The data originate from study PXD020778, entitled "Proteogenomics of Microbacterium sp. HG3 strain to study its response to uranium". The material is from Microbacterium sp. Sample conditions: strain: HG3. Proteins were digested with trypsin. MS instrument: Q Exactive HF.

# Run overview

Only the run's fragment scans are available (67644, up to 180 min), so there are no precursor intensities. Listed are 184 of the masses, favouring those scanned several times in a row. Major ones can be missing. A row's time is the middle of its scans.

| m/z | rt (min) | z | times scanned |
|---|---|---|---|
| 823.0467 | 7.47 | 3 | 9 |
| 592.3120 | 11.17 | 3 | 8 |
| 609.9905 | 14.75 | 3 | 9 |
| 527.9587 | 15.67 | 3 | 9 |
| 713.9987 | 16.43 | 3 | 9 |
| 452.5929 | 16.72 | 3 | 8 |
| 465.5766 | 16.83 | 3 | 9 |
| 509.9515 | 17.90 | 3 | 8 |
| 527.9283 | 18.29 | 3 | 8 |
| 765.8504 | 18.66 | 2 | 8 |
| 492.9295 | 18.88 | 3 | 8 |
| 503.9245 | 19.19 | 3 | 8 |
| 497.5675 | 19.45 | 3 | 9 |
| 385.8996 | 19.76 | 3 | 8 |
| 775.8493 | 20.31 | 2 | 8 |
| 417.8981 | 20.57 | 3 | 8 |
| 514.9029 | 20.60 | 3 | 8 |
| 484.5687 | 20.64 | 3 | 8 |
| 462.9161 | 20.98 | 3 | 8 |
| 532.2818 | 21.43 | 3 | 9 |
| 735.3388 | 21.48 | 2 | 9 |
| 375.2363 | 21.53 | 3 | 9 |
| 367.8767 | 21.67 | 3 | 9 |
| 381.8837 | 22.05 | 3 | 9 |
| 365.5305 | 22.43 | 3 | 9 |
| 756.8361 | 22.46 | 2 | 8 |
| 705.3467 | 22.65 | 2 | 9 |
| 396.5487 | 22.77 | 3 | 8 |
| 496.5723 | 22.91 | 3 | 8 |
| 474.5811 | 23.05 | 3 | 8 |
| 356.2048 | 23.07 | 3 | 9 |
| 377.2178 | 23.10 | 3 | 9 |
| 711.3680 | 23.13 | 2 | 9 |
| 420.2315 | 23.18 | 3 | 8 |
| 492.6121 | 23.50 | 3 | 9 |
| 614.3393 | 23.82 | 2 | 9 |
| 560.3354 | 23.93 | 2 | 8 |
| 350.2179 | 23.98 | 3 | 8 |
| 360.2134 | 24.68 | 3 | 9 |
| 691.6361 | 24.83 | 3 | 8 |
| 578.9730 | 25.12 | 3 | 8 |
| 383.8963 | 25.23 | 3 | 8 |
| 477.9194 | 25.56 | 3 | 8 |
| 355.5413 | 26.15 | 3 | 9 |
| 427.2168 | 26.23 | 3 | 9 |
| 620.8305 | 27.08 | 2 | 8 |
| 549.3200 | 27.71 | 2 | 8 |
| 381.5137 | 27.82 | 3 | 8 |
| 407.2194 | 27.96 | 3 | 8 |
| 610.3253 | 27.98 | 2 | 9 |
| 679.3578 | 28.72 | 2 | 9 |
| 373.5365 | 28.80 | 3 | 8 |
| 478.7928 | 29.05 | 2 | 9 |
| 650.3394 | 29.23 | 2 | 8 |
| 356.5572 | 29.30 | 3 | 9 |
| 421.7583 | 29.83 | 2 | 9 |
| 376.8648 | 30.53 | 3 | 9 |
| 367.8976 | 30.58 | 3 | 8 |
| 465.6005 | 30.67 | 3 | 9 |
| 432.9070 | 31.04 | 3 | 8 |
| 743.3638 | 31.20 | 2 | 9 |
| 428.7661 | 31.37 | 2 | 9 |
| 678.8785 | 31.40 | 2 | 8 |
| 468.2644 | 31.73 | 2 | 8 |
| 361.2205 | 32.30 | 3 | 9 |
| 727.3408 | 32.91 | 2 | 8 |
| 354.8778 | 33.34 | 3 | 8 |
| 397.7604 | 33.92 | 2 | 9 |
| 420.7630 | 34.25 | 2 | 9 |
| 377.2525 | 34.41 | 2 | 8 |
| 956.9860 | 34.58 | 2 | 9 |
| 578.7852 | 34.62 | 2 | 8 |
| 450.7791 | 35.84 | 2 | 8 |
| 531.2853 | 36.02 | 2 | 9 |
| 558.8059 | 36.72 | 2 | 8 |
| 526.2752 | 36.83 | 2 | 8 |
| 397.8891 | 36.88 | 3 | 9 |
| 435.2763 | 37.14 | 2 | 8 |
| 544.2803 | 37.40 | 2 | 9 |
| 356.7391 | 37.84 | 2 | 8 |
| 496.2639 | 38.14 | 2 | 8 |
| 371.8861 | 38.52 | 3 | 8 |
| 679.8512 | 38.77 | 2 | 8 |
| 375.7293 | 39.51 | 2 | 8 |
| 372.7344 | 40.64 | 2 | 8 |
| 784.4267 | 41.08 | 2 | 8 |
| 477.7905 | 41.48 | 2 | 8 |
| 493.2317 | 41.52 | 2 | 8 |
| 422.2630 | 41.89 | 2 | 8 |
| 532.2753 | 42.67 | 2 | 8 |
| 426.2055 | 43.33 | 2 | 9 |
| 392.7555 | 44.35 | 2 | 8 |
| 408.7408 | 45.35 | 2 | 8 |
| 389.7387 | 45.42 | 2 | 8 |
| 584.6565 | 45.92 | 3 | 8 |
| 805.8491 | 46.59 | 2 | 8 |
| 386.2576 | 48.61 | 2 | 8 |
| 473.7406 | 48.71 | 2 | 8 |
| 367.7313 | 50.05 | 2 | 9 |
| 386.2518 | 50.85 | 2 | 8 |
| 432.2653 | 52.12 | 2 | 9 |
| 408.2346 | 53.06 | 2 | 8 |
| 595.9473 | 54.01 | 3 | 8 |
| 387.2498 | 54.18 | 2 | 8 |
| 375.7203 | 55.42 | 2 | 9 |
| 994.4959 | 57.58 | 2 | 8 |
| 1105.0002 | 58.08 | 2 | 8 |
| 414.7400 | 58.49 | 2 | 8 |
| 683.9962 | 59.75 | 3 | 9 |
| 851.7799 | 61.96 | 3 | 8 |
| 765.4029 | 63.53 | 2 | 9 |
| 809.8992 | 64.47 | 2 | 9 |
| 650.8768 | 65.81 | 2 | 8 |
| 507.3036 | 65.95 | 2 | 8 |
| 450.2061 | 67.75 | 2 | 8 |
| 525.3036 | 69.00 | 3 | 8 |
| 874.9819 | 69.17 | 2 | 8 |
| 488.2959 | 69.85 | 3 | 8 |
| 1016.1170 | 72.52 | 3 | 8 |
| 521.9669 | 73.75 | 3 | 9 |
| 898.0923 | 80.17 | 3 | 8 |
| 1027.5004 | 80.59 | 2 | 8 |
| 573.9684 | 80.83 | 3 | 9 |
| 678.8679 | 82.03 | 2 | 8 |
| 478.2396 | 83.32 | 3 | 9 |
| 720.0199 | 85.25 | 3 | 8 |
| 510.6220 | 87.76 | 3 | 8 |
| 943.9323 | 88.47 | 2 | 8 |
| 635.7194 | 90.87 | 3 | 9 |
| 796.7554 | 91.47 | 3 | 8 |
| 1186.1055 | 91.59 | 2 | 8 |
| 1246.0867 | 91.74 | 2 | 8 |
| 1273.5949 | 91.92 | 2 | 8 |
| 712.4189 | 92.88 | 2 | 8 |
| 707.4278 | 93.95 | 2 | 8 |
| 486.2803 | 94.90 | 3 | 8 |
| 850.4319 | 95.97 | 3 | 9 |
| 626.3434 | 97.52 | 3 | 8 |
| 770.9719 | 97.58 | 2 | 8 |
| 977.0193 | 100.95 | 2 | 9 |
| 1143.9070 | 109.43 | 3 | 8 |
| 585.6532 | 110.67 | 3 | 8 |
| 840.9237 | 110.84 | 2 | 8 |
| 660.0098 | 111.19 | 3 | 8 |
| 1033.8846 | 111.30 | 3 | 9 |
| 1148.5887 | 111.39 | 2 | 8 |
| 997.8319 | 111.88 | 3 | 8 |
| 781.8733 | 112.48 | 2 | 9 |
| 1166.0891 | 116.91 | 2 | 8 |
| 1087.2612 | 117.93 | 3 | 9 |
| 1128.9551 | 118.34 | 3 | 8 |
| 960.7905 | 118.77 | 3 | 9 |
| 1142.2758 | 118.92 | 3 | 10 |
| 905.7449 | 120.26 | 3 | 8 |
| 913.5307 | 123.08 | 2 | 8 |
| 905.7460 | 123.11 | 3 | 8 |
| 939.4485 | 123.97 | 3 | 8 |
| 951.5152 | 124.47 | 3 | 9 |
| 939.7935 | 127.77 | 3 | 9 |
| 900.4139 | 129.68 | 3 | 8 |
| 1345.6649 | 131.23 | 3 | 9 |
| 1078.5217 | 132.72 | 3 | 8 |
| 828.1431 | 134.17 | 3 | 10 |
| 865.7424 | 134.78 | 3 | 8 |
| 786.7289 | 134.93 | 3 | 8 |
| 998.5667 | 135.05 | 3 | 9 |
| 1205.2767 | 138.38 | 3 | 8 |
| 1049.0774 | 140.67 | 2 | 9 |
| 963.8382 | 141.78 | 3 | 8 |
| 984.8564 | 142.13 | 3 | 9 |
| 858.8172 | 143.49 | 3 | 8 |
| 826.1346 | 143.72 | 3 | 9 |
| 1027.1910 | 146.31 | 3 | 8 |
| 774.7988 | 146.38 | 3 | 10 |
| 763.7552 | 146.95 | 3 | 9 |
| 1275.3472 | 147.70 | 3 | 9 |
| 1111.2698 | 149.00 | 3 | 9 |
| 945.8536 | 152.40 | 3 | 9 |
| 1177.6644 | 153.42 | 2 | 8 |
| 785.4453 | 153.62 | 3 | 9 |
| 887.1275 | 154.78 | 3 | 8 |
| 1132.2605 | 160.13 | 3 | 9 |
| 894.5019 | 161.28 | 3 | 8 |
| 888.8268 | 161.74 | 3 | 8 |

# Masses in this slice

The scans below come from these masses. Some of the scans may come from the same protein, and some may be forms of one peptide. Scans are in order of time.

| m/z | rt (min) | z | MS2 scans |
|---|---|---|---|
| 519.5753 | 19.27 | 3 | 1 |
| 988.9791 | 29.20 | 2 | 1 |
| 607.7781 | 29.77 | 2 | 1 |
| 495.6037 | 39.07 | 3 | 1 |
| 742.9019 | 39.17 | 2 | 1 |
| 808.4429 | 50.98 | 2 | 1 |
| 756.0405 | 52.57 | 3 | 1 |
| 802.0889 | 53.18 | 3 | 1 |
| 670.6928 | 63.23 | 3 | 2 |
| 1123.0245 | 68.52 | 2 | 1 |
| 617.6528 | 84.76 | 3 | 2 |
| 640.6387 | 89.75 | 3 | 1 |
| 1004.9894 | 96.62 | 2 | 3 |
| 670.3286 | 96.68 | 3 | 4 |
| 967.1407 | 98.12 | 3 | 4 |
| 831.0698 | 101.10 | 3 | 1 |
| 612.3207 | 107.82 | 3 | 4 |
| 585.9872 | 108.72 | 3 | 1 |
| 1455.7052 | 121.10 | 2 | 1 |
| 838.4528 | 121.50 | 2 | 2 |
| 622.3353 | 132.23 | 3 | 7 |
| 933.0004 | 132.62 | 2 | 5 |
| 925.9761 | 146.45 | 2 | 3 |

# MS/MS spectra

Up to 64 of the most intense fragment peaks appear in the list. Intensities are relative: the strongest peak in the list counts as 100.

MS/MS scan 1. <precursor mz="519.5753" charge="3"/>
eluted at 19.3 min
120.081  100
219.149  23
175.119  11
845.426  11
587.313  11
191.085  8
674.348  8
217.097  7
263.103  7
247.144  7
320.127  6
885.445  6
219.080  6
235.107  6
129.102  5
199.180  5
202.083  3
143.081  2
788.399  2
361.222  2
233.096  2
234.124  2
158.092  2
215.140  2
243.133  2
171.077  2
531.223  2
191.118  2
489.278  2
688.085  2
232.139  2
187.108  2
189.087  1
Explained peaks: y1 +R = 175.12, y4 +KGE = 489.28, y8 = 788.40, y9 +G = 845.43, b2 +FD = 263.10, y1-NH3 = 158.09, a2 = 235.11, internal TS-H2O = 171.08, internal TS = 189.09, internal SN = 202.08, F immonium = 120.08
Proposed peptide: FDTSNFGGGNAKGER
Estimated probability: 90%
Next best: nothing close

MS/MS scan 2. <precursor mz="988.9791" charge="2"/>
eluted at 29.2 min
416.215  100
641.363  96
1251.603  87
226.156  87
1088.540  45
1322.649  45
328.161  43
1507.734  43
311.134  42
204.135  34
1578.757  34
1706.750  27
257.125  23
Explained peaks: y2 +GK = 204.14, y4 +PD = 416.22, y6 +PK = 641.36, y11 = 1088.54, y12 +Y = 1251.60, y13 +A = 1322.65, y15 +NA = 1507.73, y16 +A = 1578.76, b4 = 328.16, b4-NH3 = 311.13, internal PK = 226.16, internal AQG = 257.13
Proposed peptide: AAQGAANAAYGGDAFPKPDGK
Estimated probability: 90%
Next best: nothing close

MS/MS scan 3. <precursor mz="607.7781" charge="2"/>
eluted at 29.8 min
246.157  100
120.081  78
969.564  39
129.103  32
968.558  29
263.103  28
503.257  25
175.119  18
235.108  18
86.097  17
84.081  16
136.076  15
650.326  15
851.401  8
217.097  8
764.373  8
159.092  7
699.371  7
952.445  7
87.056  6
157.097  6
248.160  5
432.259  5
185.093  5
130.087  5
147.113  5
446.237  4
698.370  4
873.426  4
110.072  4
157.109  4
Relative to scan 1, the neutral mass is about 342.16 Da lighter. The peaks in common include that scan's b2. Shifted by that mass: that scan's y4 to 147.11 (y1 here), y8 to 446.24 (y5 here), y9 to 503.26 (y6 here).
Explained peaks: y1 +K = 147.11, y5 = 446.24, y6 +G = 503.26, y7 +F = 650.33, y8 +N = 764.37, y9 +S = 851.40, y10 +T = 952.45, b2 +FD = 263.10, y1-H2O = 129.10, y1-NH3 = 130.09, a2 = 235.11, K-NH3 immonium = 84.08, N immonium = 87.06, F immonium = 120.08
Proposed peptide: FDTSNFGGGNAK
Estimated probability: 99%
Next best: nothing close

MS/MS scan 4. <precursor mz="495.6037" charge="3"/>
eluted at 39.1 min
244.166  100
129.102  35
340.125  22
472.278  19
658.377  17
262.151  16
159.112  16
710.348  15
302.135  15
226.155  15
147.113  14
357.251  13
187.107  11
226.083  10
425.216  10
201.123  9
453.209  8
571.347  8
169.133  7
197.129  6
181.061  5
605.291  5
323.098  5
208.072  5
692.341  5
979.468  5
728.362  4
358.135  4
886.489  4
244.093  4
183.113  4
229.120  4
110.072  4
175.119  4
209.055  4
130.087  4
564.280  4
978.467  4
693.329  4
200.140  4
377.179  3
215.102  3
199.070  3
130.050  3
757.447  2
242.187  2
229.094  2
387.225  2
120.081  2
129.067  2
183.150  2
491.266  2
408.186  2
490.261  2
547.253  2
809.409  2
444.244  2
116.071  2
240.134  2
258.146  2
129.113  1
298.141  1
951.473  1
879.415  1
Explained peaks: y1 +K = 147.11, y2 +P = 244.17, y3 +I = 357.25, y4 +D = 472.28, y5 +V = 571.35, y6 +S = 658.38, y7 +V = 757.45, y8 +E = 886.49, b2 +EN = 244.09, b3 +N = 358.14, b6 +LKE = 728.36, y1-H2O = 129.10, y1-NH3 = 130.09, y2-H2O = 226.16, b2-H2O = 226.08, b3-H2O = 340.13, b4-H2O = 453.21, b6-H2O = 710.35, b7-H2O = 809.41, internal VS-CO = 159.11, internal VS = 187.11, internal EV-CO = 201.12, internal VD = 215.10, internal NN = 229.09, internal EV = 229.12, internal KE-H2O = 240.13, internal LK = 242.19, internal KE = 258.15, internal SVD = 302.14, internal KEVS = 444.24
Proposed peptide: ENNLKEVSVDIPK
Estimated probability: 99%
Next best: nothing close

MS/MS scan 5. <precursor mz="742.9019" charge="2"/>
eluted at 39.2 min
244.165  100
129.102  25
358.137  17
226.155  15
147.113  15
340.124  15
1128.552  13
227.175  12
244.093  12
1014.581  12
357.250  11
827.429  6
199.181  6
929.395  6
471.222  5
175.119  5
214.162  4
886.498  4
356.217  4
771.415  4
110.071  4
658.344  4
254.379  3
Same neutral mass as scan 4, in a different charge state and at about the same time. Shared peaks include scan 4's b2, b3, y1, y2, y3 and y8.
Explained peaks: y1 +K = 147.11, y2 +P = 244.17, y3 +I = 357.25, y8 = 886.50, y9 +K = 1014.58, b2 +EN = 244.09, b3 +N = 358.14, b4 +L = 471.22, b7 +KEV = 827.43, b10 +SVD = 1128.55, y1-H2O = 129.10, y2-H2O = 226.16, b3-H2O = 340.12
Proposed peptide: ENNLKEVSVDIPK
Estimated probability: 99%
Next best: nothing close

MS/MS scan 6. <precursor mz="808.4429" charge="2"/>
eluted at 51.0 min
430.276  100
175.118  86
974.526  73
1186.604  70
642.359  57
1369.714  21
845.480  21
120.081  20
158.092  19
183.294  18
Explained peaks: y1 +R = 175.12, y4 +AIA = 430.28, y6 +PD = 642.36, b7 = 845.48, b8 +E = 974.53, b10 +PD = 1186.60, y1-NH3 = 158.09, F immonium = 120.08
Proposed peptide: FLRESIVEPDAIAR
Estimated probability: 90%
Next best: nothing close

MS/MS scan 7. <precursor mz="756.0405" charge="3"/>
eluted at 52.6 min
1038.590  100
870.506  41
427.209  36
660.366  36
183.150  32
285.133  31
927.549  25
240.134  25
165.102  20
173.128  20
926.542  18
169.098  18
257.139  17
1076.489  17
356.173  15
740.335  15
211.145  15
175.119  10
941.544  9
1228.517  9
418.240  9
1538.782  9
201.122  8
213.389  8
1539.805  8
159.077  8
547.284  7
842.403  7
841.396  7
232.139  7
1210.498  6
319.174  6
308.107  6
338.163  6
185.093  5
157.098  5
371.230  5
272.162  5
Explained peaks: y1 +R = 175.12, y2 +G = 232.14, y3 +S = 319.17, y4 +V = 418.24, y5 +E = 547.28, y6 +I = 660.37, y8 +PI = 870.51, y9 +A = 941.54, y10 +P = 1038.59, b2 +HF = 285.13, b3 +A = 356.17, b4 +A = 427.21, b7 +PSE = 740.34, b8 +T = 841.40, b13 = 1228.52, b3-H2O = 338.16, b13-H2O = 1210.50, a2 = 257.14, internal PS-CO = 157.10, internal TG = 159.08, internal AP = 169.10, internal PI-CO = 183.15, internal PS = 185.09, internal PI = 211.15, internal AAP = 240.13, b8 13C = 842.40
Proposed peptide: HFAAPSETGGDGTPAPIIEVSGR
Estimated probability: 99%
Next best: nothing close

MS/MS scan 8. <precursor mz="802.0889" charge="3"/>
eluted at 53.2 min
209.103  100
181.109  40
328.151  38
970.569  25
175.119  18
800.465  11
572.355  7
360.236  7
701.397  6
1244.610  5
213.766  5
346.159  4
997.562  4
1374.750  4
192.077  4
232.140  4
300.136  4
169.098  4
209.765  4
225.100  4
Explained peaks: y1 +R = 175.12, y5 = 572.36, y6 +E = 701.40, y7 +V = 800.47, y9 +GI = 970.57, y13 = 1374.75, b2 +HA = 209.10, b3 +H = 346.16, b3-H2O = 328.15, a2 = 181.11, internal HS = 225.10
Proposed peptide: HAHSVVAGRDFAADGIVEIANVR
Estimated probability: 90%
Next best: nothing close

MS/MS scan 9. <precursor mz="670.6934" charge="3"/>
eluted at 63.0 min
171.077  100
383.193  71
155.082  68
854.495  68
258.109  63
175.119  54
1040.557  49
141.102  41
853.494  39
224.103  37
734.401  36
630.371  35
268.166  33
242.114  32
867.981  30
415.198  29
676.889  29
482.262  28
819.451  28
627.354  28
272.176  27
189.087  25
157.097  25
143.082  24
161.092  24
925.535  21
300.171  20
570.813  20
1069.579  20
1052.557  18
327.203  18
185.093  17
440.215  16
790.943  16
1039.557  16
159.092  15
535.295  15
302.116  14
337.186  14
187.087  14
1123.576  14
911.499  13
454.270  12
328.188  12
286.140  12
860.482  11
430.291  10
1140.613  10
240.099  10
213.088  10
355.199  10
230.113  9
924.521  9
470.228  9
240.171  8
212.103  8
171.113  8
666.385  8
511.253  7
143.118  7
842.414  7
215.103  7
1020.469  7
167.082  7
Explained peaks: y1 +R = 175.12, y3 +VR = 430.29, y5 +AE = 630.37, y9 = 1069.58, y9^2+ = 535.30, y10 +A = 1140.61, y10^2+ = 570.81, y11^2+ +I = 627.35, y12^2+ +V = 676.89, y13^2+ +D = 734.40, y14^2+ +L = 790.94, y15^2+ +G = 819.45, y16^2+ +P = 867.98, y17^2+ +S = 911.50, b2 +ST = 189.09, y7-NH3 = 842.41, y9-NH3 = 1052.56, b2-H2O = 171.08, b3-H2O = 258.11, a2 = 161.09, internal SPG-H2O = 224.10, internal SPG = 242.11, internal PGL = 268.17, internal TSP = 286.14, internal LDV = 328.19, internal SPGL = 355.20, internal PGLD = 383.19, internal PLND = 440.22, internal PGLDV = 482.26, internal PLNDA = 511.25
Proposed peptide: STSPGLDVIAPLNDAEVRR
Estimated probability: 99%
Next best: nothing close

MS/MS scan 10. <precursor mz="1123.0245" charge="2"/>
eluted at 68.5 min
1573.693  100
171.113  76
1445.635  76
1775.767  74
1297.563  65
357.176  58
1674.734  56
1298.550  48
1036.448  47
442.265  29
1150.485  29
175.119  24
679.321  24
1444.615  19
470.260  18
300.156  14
Explained peaks: y1 +R = 175.12, y6 = 679.32, y10 = 1036.45, y12 +FN[Deamidated] = 1298.55, y13 +F = 1445.64, y15 +GA = 1573.69, y16 +T = 1674.73, y17 +T = 1775.77, b2 +AV = 171.11, b3 +E = 300.16, b4 +G = 357.18, b5 +I = 470.26, a5 = 442.27
Proposed peptide: AVEGITTGAFFN[Deamidated]GGQDC[Carbamidomethyl]TAATR
Estimated probability: 50%
Next best: AVEGITTGAFFNGGQDC[Carbamidomethyl]TAATR isolated at M+1 (40%)
The extra dalton could be deamidation or an isotope peak.

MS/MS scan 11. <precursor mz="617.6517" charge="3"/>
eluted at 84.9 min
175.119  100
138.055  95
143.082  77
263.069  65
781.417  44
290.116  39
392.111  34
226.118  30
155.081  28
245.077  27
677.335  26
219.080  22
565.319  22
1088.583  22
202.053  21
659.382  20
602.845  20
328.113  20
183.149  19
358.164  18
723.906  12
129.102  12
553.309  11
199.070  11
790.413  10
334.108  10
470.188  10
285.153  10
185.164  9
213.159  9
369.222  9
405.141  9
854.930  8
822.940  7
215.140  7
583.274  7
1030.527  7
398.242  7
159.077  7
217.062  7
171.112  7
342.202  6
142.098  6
Explained peaks: y1 +R = 175.12, y4 +AYR = 565.32, y9^2+ = 553.31, y10^2+ +V = 602.85, y11^2+ +L = 659.38, y12^2+ +E = 723.91, y13^2+ +D = 781.42, y14^2+ +M[Oxidation] = 854.93, b2 +AA = 143.08, b3 +M[Oxidation] = 290.12, b4 +D = 405.14, y5-NH3 = 677.34, y6-NH3 = 790.41, y9-NH3 = 1088.58, y14-CH4SO^2+ = 822.94, b3-CH4SO = 226.12, b5-CH4SO = 470.19, b6-CH4SO = 583.27, internal VA = 171.11, internal LV-CO = 185.16, internal LV = 213.16, internal AM[Oxidation] = 219.08, internal DE = 245.08, internal M[Oxidation]D = 263.07, internal VAN = 285.15, internal AM[Oxidation]D = 334.11, internal ELV = 342.20, internal M[Oxidation]DE = 392.11, internal LVAN = 398.24
Proposed peptide: AAM[Oxidation]DELVANLIEAYRR
Estimated probability: 99%
Next best: nothing close

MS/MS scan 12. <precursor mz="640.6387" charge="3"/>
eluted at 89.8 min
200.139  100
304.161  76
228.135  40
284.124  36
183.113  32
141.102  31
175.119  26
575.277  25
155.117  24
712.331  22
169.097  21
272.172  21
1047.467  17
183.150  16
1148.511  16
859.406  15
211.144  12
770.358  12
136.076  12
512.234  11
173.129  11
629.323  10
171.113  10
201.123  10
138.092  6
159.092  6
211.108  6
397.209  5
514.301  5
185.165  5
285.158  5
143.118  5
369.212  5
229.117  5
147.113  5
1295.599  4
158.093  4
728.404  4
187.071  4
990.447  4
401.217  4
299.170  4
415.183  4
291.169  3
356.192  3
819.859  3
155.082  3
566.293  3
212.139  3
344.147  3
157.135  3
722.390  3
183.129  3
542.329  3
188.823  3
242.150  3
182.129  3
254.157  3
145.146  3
Explained peaks: y1 +R = 175.12, y2 +E = 304.16, y5 +GVD = 575.28, y6 +H = 712.33, y7 +F = 859.41, y8 +M = 990.45, y9 +G = 1047.47, y10 +T = 1148.51, y11 +F = 1295.60, y14^2+ +DLD = 819.86, b2 +LP = 211.14, b4 +AD = 397.21, y1-NH3 = 158.09, a2 = 183.15, a4 = 369.21, internal PAD = 284.12, internal DLD = 344.15, internal ADLD = 415.18, internal PADLD = 512.23
Proposed peptide: LPADLDFTGMFHGVDER
Estimated probability: 99%
Next best: nothing close

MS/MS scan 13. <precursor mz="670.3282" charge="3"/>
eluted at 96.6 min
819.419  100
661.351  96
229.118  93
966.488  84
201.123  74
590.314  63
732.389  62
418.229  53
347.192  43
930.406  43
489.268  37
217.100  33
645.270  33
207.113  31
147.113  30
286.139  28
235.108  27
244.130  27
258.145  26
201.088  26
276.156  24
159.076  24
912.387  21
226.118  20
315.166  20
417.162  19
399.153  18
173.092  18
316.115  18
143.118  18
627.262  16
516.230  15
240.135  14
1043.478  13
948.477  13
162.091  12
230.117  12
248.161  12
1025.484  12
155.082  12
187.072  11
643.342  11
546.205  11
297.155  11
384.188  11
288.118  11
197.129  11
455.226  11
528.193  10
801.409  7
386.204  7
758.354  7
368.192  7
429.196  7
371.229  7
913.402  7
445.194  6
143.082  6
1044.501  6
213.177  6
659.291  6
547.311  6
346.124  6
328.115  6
Explained peaks: y1 +K = 147.11, y2 +E = 276.16, y3 +A = 347.19, y4 +A = 418.23, y5 +A = 489.27, y6 +T = 590.31, y7 +A = 661.35, y8 +A = 732.39, y9 +S = 819.42, y10 +F = 966.49, b2 +VE = 229.12, b4 +TD = 445.19, b5 +A = 516.23, b6 +E = 645.27, b7 +L = 758.35, b9 +DG = 930.41, y2-H2O = 258.15, y7-H2O = 643.34, y9-H2O = 801.41, y10-H2O = 948.48, b6-H2O = 627.26, b9-H2O = 912.39, b10-H2O = 1025.48, a2 = 201.12, internal AA = 143.08, internal AT-H2O = 155.08, internal SA = 159.08, internal AT = 173.09, internal DA = 187.07, internal AE = 201.09, internal FS-CO = 207.11, internal AAT-H2O = 226.12, internal FS = 235.11, internal AAT = 244.13, internal LDG = 286.14, internal TDA = 288.12, internal AATA = 315.17, internal DAE = 316.12, internal ETD-H2O = 328.12, internal ETD = 346.12, internal ETDA = 417.16, internal DAEL = 429.20
Proposed peptide: VETDAELDGIFSAATAAAEK
Estimated probability: 99%
Next best: nothing close

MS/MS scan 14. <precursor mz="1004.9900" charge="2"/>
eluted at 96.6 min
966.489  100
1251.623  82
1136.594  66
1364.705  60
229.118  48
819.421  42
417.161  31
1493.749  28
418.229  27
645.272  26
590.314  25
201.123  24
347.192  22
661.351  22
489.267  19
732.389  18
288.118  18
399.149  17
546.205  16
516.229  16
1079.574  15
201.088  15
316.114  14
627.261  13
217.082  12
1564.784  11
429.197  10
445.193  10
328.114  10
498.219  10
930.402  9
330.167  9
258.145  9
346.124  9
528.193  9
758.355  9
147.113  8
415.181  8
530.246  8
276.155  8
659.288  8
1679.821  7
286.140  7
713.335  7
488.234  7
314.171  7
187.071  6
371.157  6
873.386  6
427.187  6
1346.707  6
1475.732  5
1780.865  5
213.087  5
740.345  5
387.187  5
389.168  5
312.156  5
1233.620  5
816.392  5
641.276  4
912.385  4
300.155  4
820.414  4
Same neutral mass as scan 13, at another charge and at about the same time. Shared peaks include scan 13's y3, y4, y5, y6, y7, y8, y9 and y10.
Explained peaks: y1 +K = 147.11, y2 +E = 276.16, y3 +A = 347.19, y4 +A = 418.23, y5 +A = 489.27, y6 +T = 590.31, y7 +A = 661.35, y8 +A = 732.39, y9 +S = 819.42, y10 +F = 966.49, y11 +I = 1079.57, y12 +G = 1136.59, y13 +D = 1251.62, y14 +L = 1364.71, y15 +E = 1493.75, y16 +A = 1564.78, y17 +D = 1679.82, y18 +T = 1780.87, b2 +VE = 229.12, b3 +T = 330.17, b4 +D = 445.19, b5 +A = 516.23, b6 +E = 645.27, b7 +L = 758.36, b8 +D = 873.39, b9 +G = 930.40, y2-H2O = 258.15, y13-H2O = 1233.62, y14-H2O = 1346.71, y15-H2O = 1475.73, b3-H2O = 312.16, b4-H2O = 427.19, b5-H2O = 498.22, b6-H2O = 627.26, b7-H2O = 740.35, a2 = 201.12, a5 = 488.23, internal DA = 187.07, internal AE = 201.09, internal TD = 217.08, internal LDG = 286.14, internal TDA = 288.12, internal AEL = 314.17, internal DAE = 316.11, internal ETD-H2O = 328.11, internal ETD = 346.12, internal ELDG = 415.18, internal ETDA = 417.16, internal DAEL = 429.20
Proposed peptide: VETDAELDGIFSAATAAAEK
Estimated probability: 99%
Next best: nothing close

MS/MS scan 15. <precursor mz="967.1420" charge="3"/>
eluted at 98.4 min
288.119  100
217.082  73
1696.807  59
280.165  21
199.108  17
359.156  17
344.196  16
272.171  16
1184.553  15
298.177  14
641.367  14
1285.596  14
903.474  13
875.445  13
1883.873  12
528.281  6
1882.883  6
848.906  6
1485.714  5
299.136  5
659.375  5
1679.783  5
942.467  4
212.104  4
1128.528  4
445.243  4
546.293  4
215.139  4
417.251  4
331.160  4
Explained peaks: y2 +PR = 272.17, y7 = 875.45, y10 +GHD = 1184.55, y11 +T = 1285.60, y13 +SL = 1485.71, y15 +PN = 1696.81, y15^2+ = 848.91, y16 +W = 1882.88, b2 +TD = 217.08, b3 +A = 288.12, b4 +A = 359.16, y15-NH3 = 1679.78, a4 = 331.16, internal PT = 199.11, internal PN = 212.10, internal TL = 215.14, internal PTV-H2O = 280.17, internal PTV = 298.18, internal PNS = 299.14, internal PTVF = 445.24, internal PTVFT = 546.29, internal PTVFTL = 659.38, y16 13C = 1883.87
Proposed peptide: TDAAPTVFTLWPNSLTGHDQTTSWPR
Estimated probability: 90%
Next best: nothing close

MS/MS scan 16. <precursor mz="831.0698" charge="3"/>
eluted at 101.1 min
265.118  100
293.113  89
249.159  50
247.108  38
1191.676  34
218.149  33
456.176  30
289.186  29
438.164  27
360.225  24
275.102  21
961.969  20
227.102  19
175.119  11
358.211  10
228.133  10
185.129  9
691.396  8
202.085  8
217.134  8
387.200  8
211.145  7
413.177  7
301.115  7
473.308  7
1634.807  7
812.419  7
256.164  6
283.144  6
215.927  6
Explained peaks: y2 +AK = 218.15, y3 +A = 289.19, y4 +A = 360.23, y5 +L = 473.31, y19^2+ = 961.97, b2 +EY = 293.11, b3 +Y = 456.18, b2-H2O = 275.10, b3-H2O = 438.16, a2 = 265.12, internal LA = 185.13, internal IN = 228.13, internal LAA = 256.16, internal NDA = 301.12
Proposed peptide: EYYINDAGAQMDRFASSVLAAAK
Estimated probability: 90%
Next best: nothing close

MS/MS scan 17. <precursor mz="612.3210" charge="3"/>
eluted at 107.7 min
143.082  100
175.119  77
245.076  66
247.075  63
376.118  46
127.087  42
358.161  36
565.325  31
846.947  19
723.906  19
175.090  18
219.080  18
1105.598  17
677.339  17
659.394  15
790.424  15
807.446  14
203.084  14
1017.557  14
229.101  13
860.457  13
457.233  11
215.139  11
Compared with scan 11, the neutral mass is about 15.99 Da lighter. The peaks in common include that scan's b2, y1, y4, y11^2+ and y12^2+. Moved by the same mass, divided by the ion's charge: that scan's y14^2+ to 846.95.
Explained peaks: y1 +R = 175.12, y4 +AYR = 565.33, y6 +IE = 807.45, y9 +ANL = 1105.60, y11^2+ +LV = 659.39, y12^2+ +E = 723.91, y14^2+ +MD = 846.95, b2 +AA = 143.08, y5-NH3 = 677.34, y6-NH3 = 790.42, y8-NH3 = 1017.56, internal AM-CO = 175.09, internal AM = 203.08, internal MD-CO = 219.08, internal DE = 245.08, internal MD = 247.08, internal DEL = 358.16, internal MDE = 376.12, internal DELV = 457.23
Proposed peptide: AAMDELVANLIEAYRR
Estimated probability: 90%
Next best: nothing close

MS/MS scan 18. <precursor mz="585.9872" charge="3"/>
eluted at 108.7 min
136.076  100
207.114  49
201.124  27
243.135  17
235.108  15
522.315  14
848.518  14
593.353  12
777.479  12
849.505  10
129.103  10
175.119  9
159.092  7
Explained peaks: y1 +R = 175.12, y4 +PLH = 522.32, y5 +A = 593.35, y7 +AL = 777.48, y8 +A = 848.52, b2 +AY = 235.11, a2 = 207.11, internal IE = 243.14, Y immonium = 136.08, W immonium = 159.09
Proposed peptide: AYIELWMAALAPLHR isolated at M+1
Estimated probability: 90%
Next best: nothing close

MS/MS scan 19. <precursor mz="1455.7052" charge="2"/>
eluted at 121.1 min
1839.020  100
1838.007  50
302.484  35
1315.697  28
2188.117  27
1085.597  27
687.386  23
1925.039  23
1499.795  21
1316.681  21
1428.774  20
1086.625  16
Explained peaks: y6 = 687.39, y10 = 1085.60, y12 +TE = 1315.70, y13 +L = 1428.77, y17 = 1838.01, y18 +S = 1925.04, y17 13C = 1839.02
Proposed peptide: TDYDDIDFSPIQALTEGEVITQSPVR isolated at M+1
Estimated probability: 90%
Next best: nothing close

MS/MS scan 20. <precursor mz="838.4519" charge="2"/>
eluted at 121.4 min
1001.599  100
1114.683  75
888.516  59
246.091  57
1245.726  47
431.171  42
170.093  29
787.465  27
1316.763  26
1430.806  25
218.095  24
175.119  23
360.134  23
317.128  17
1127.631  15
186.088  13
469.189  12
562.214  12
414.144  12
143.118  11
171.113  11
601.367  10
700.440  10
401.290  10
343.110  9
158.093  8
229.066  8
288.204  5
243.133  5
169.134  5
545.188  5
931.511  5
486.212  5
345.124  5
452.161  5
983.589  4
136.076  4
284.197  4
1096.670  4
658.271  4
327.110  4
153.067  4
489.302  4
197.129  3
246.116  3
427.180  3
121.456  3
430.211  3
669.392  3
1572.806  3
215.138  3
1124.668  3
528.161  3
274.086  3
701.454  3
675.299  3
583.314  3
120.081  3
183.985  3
Explained peaks: y1 +R = 175.12, y2 +L = 288.20, y3 +I = 401.29, y5 +AE = 601.37, y6 +V = 700.44, y7 +S = 787.47, y8 +T = 888.52, y9 +L = 1001.60, y10 +I = 1114.68, y11 +M = 1245.73, y12 +A = 1316.76, y13 +N = 1430.81, b2 +NM = 246.09, b3 +N = 360.13, b4 +A = 431.17, b5 +M = 562.21, b6 +I = 675.30, y1-NH3 = 158.09, y9-H2O = 983.59, y10-H2O = 1096.67, b2-NH3 = 229.07, b3-NH3 = 343.11, b4-NH3 = 414.14, b5-NH3 = 545.19, b6-NH3 = 658.27, a2 = 218.10, internal NA = 186.09, internal LT-H2O = 197.13, internal LT = 215.14, internal EI = 243.13, internal MNA = 317.13, internal NAMI = 430.21
Proposed peptide: NMNAMILTSVAEILR
Estimated probability: 99%
Next best: nothing close
Probable second peptide in the scan: GLLESSGGTAVALQTPVDDLVASLAK, charge 3, m/z 838.12; its peaks: b2 = 171.11, b3 = 284.20, y5 = 489.30, y7 = 701.45, y9 = 931.51, y11 = 1127.63

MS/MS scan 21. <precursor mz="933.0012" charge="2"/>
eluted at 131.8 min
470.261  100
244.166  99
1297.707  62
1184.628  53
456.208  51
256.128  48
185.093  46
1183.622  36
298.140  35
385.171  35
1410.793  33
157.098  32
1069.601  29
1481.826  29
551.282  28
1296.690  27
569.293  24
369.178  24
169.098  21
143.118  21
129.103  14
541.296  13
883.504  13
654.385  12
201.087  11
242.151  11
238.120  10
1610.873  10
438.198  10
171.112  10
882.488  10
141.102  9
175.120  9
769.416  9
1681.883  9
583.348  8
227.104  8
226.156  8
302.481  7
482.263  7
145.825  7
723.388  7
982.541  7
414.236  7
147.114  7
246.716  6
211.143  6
Explained peaks: y1 +K = 147.11, y2 +P = 244.17, y4 +PE = 470.26, y5 +L = 583.35, y6 +A = 654.39, y7 +D = 769.42, y8 +L = 882.49, y11 +DSV = 1183.62, y12 +L = 1296.69, b2 +SP = 185.09, b3 +A = 256.13, b4 +E = 385.17, b5 +A = 456.21, b6 +L = 569.29, y1-H2O = 129.10, y2-H2O = 226.16, b3-H2O = 238.12, b5-H2O = 438.20, b6-H2O = 551.28, a2 = 157.10, a6 = 541.30, internal PA-CO = 141.10, internal PA = 169.10, internal AE = 201.09, internal LP = 211.14, internal PE = 227.10, internal PAE = 298.14, internal PAEA = 369.18, internal PAEAL = 482.26
Proposed peptide: SPAEALLDSVLDALPEPK
Estimated probability: 99%
Next best: nothing close

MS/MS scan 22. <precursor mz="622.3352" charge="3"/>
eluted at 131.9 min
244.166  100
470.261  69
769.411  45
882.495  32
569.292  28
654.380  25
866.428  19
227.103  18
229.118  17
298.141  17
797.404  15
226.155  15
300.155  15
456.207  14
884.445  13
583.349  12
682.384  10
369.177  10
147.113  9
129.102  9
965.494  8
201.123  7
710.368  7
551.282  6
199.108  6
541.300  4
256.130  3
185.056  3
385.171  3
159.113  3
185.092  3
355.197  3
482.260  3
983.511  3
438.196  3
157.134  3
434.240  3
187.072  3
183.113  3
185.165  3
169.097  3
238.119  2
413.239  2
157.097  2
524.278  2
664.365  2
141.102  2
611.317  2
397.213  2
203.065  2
The same neutral mass as scan 21, in a different charge state and at about the same time. The peaks in common include that scan's b6, y1, y2, y4, y5, y6, y7 and y8.
Explained peaks: y1 +K = 147.11, y2 +P = 244.17, y4 +PE = 470.26, y5 +L = 583.35, y6 +A = 654.38, y7 +D = 769.41, y8 +L = 882.50, b2 +SP = 185.09, b3 +A = 256.13, b4 +E = 385.17, b5 +A = 456.21, b6 +L = 569.29, b7 +L = 682.38, b8 +D = 797.40, b9 +S = 884.45, b10 +V = 983.51, y1-H2O = 129.10, y2-H2O = 226.16, y3-H2O = 355.20, b3-H2O = 238.12, b5-H2O = 438.20, b6-H2O = 551.28, b7-H2O = 664.37, b9-H2O = 866.43, b10-H2O = 965.49, a2 = 157.10, a6 = 541.30, internal PA-CO = 141.10, internal PA = 169.10, internal DS-H2O = 185.06, internal DA = 187.07, internal PE-CO = 199.11, internal LD-CO = 201.12, internal DS = 203.07, internal PE = 227.10, internal LD = 229.12, internal PAE = 298.14, internal LDA = 300.16, internal PAEA = 369.18, internal ALLD = 413.24, internal PAEAL = 482.26
Proposed peptide: SPAEALLDSVLDALPEPK
Estimated probability: 99%
Next best: nothing close

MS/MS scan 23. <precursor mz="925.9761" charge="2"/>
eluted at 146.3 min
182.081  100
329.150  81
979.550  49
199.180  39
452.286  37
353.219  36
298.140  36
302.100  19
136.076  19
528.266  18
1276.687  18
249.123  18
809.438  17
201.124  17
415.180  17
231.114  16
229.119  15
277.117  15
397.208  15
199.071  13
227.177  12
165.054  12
Explained peaks: y1 +Y = 182.08, y2 +F = 329.15, b2 +LL = 227.18, b5 +DGE = 528.27, b8 +PLA = 809.44, b10 +AV = 979.55, b13-H2O = 1276.69, a2 = 199.18, internal TV = 201.12, internal LD = 229.12, internal EF-CO = 249.12, internal EF = 277.12, internal DGE = 302.10, internal PLAA = 353.22, internal GEPL = 397.21, internal LDGE = 415.18, internal PLAAV = 452.29, Y immonium = 136.08
Proposed peptide: LLDGEPLAAVVDTVEFY
Estimated probability: 90%
Next best: nothing close

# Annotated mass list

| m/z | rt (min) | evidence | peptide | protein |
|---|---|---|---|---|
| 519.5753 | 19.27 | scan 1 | FDTSNFGGGNAKGER | M20/M25/M40 family metallo-hydrolase (A0ACD4BAY0) |
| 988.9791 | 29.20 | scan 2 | AAQGAANAAYGGDAFPKPDGK | - |
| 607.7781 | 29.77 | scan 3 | FDTSNFGGGNAK | M20/M25/M40 family metallo-hydrolase (A0ACD4BAY0) |
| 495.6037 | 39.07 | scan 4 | ENNLKEVSVDIPK | - |
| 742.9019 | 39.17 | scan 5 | ENNLKEVSVDIPK | - |
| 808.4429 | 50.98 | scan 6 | FLRESIVEPDAIAR | - |
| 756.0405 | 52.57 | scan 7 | HFAAPSETGGDGTPAPIIEVSGR | - |
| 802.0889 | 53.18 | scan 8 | HAHSVVAGRDFAADGIVEIANVR | - |
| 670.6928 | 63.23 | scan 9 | STSPGLDVIAPLNDAEVRR | - |
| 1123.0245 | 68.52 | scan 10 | AVEGITTGAFFN[Deamidated]GGQDC[Carbamidomethyl]TAATR (uncertain) | - |
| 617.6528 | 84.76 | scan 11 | AAM[Oxidation]DELVANLIEAYRR | - |
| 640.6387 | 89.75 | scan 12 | LPADLDFTGMFHGVDER | M20/M25/M40 family metallo-hydrolase (A0ACD4BAY0) |
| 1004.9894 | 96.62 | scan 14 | VETDAELDGIFSAATAAAEK | - |
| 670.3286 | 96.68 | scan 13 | VETDAELDGIFSAATAAAEK | - |
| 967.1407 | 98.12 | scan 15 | TDAAPTVFTLWPNSLTGHDQTTSWPR | - |
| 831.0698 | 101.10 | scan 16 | EYYINDAGAQMDRFASSVLAAAK | - |
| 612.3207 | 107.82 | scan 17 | AAMDELVANLIEAYRR | - |
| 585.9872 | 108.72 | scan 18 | AYIELWMAALAPLHR isolated at M+1 | - |
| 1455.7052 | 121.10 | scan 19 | TDYDDIDFSPIQALTEGEVITQSPVR isolated at M+1 | - |
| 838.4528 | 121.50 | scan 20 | NMNAMILTSVAEILR | M20/M25/M40 family metallo-hydrolase (A0ACD4BAY0) |
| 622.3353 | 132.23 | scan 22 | SPAEALLDSVLDALPEPK | - |
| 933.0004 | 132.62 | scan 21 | SPAEALLDSVLDALPEPK | - |
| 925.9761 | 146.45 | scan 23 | LLDGEPLAAVVDTVEFY | - |

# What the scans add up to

- Scans 1, 3, 12 and 20: 4 peptides of M20/M25/M40 family metallo-hydrolase (NMQ05_09200, A0ACD4BAY0, Microbacterium maritypicum). These scans cover residues 19-33, 116-130 and 395-411 of its 431 residues.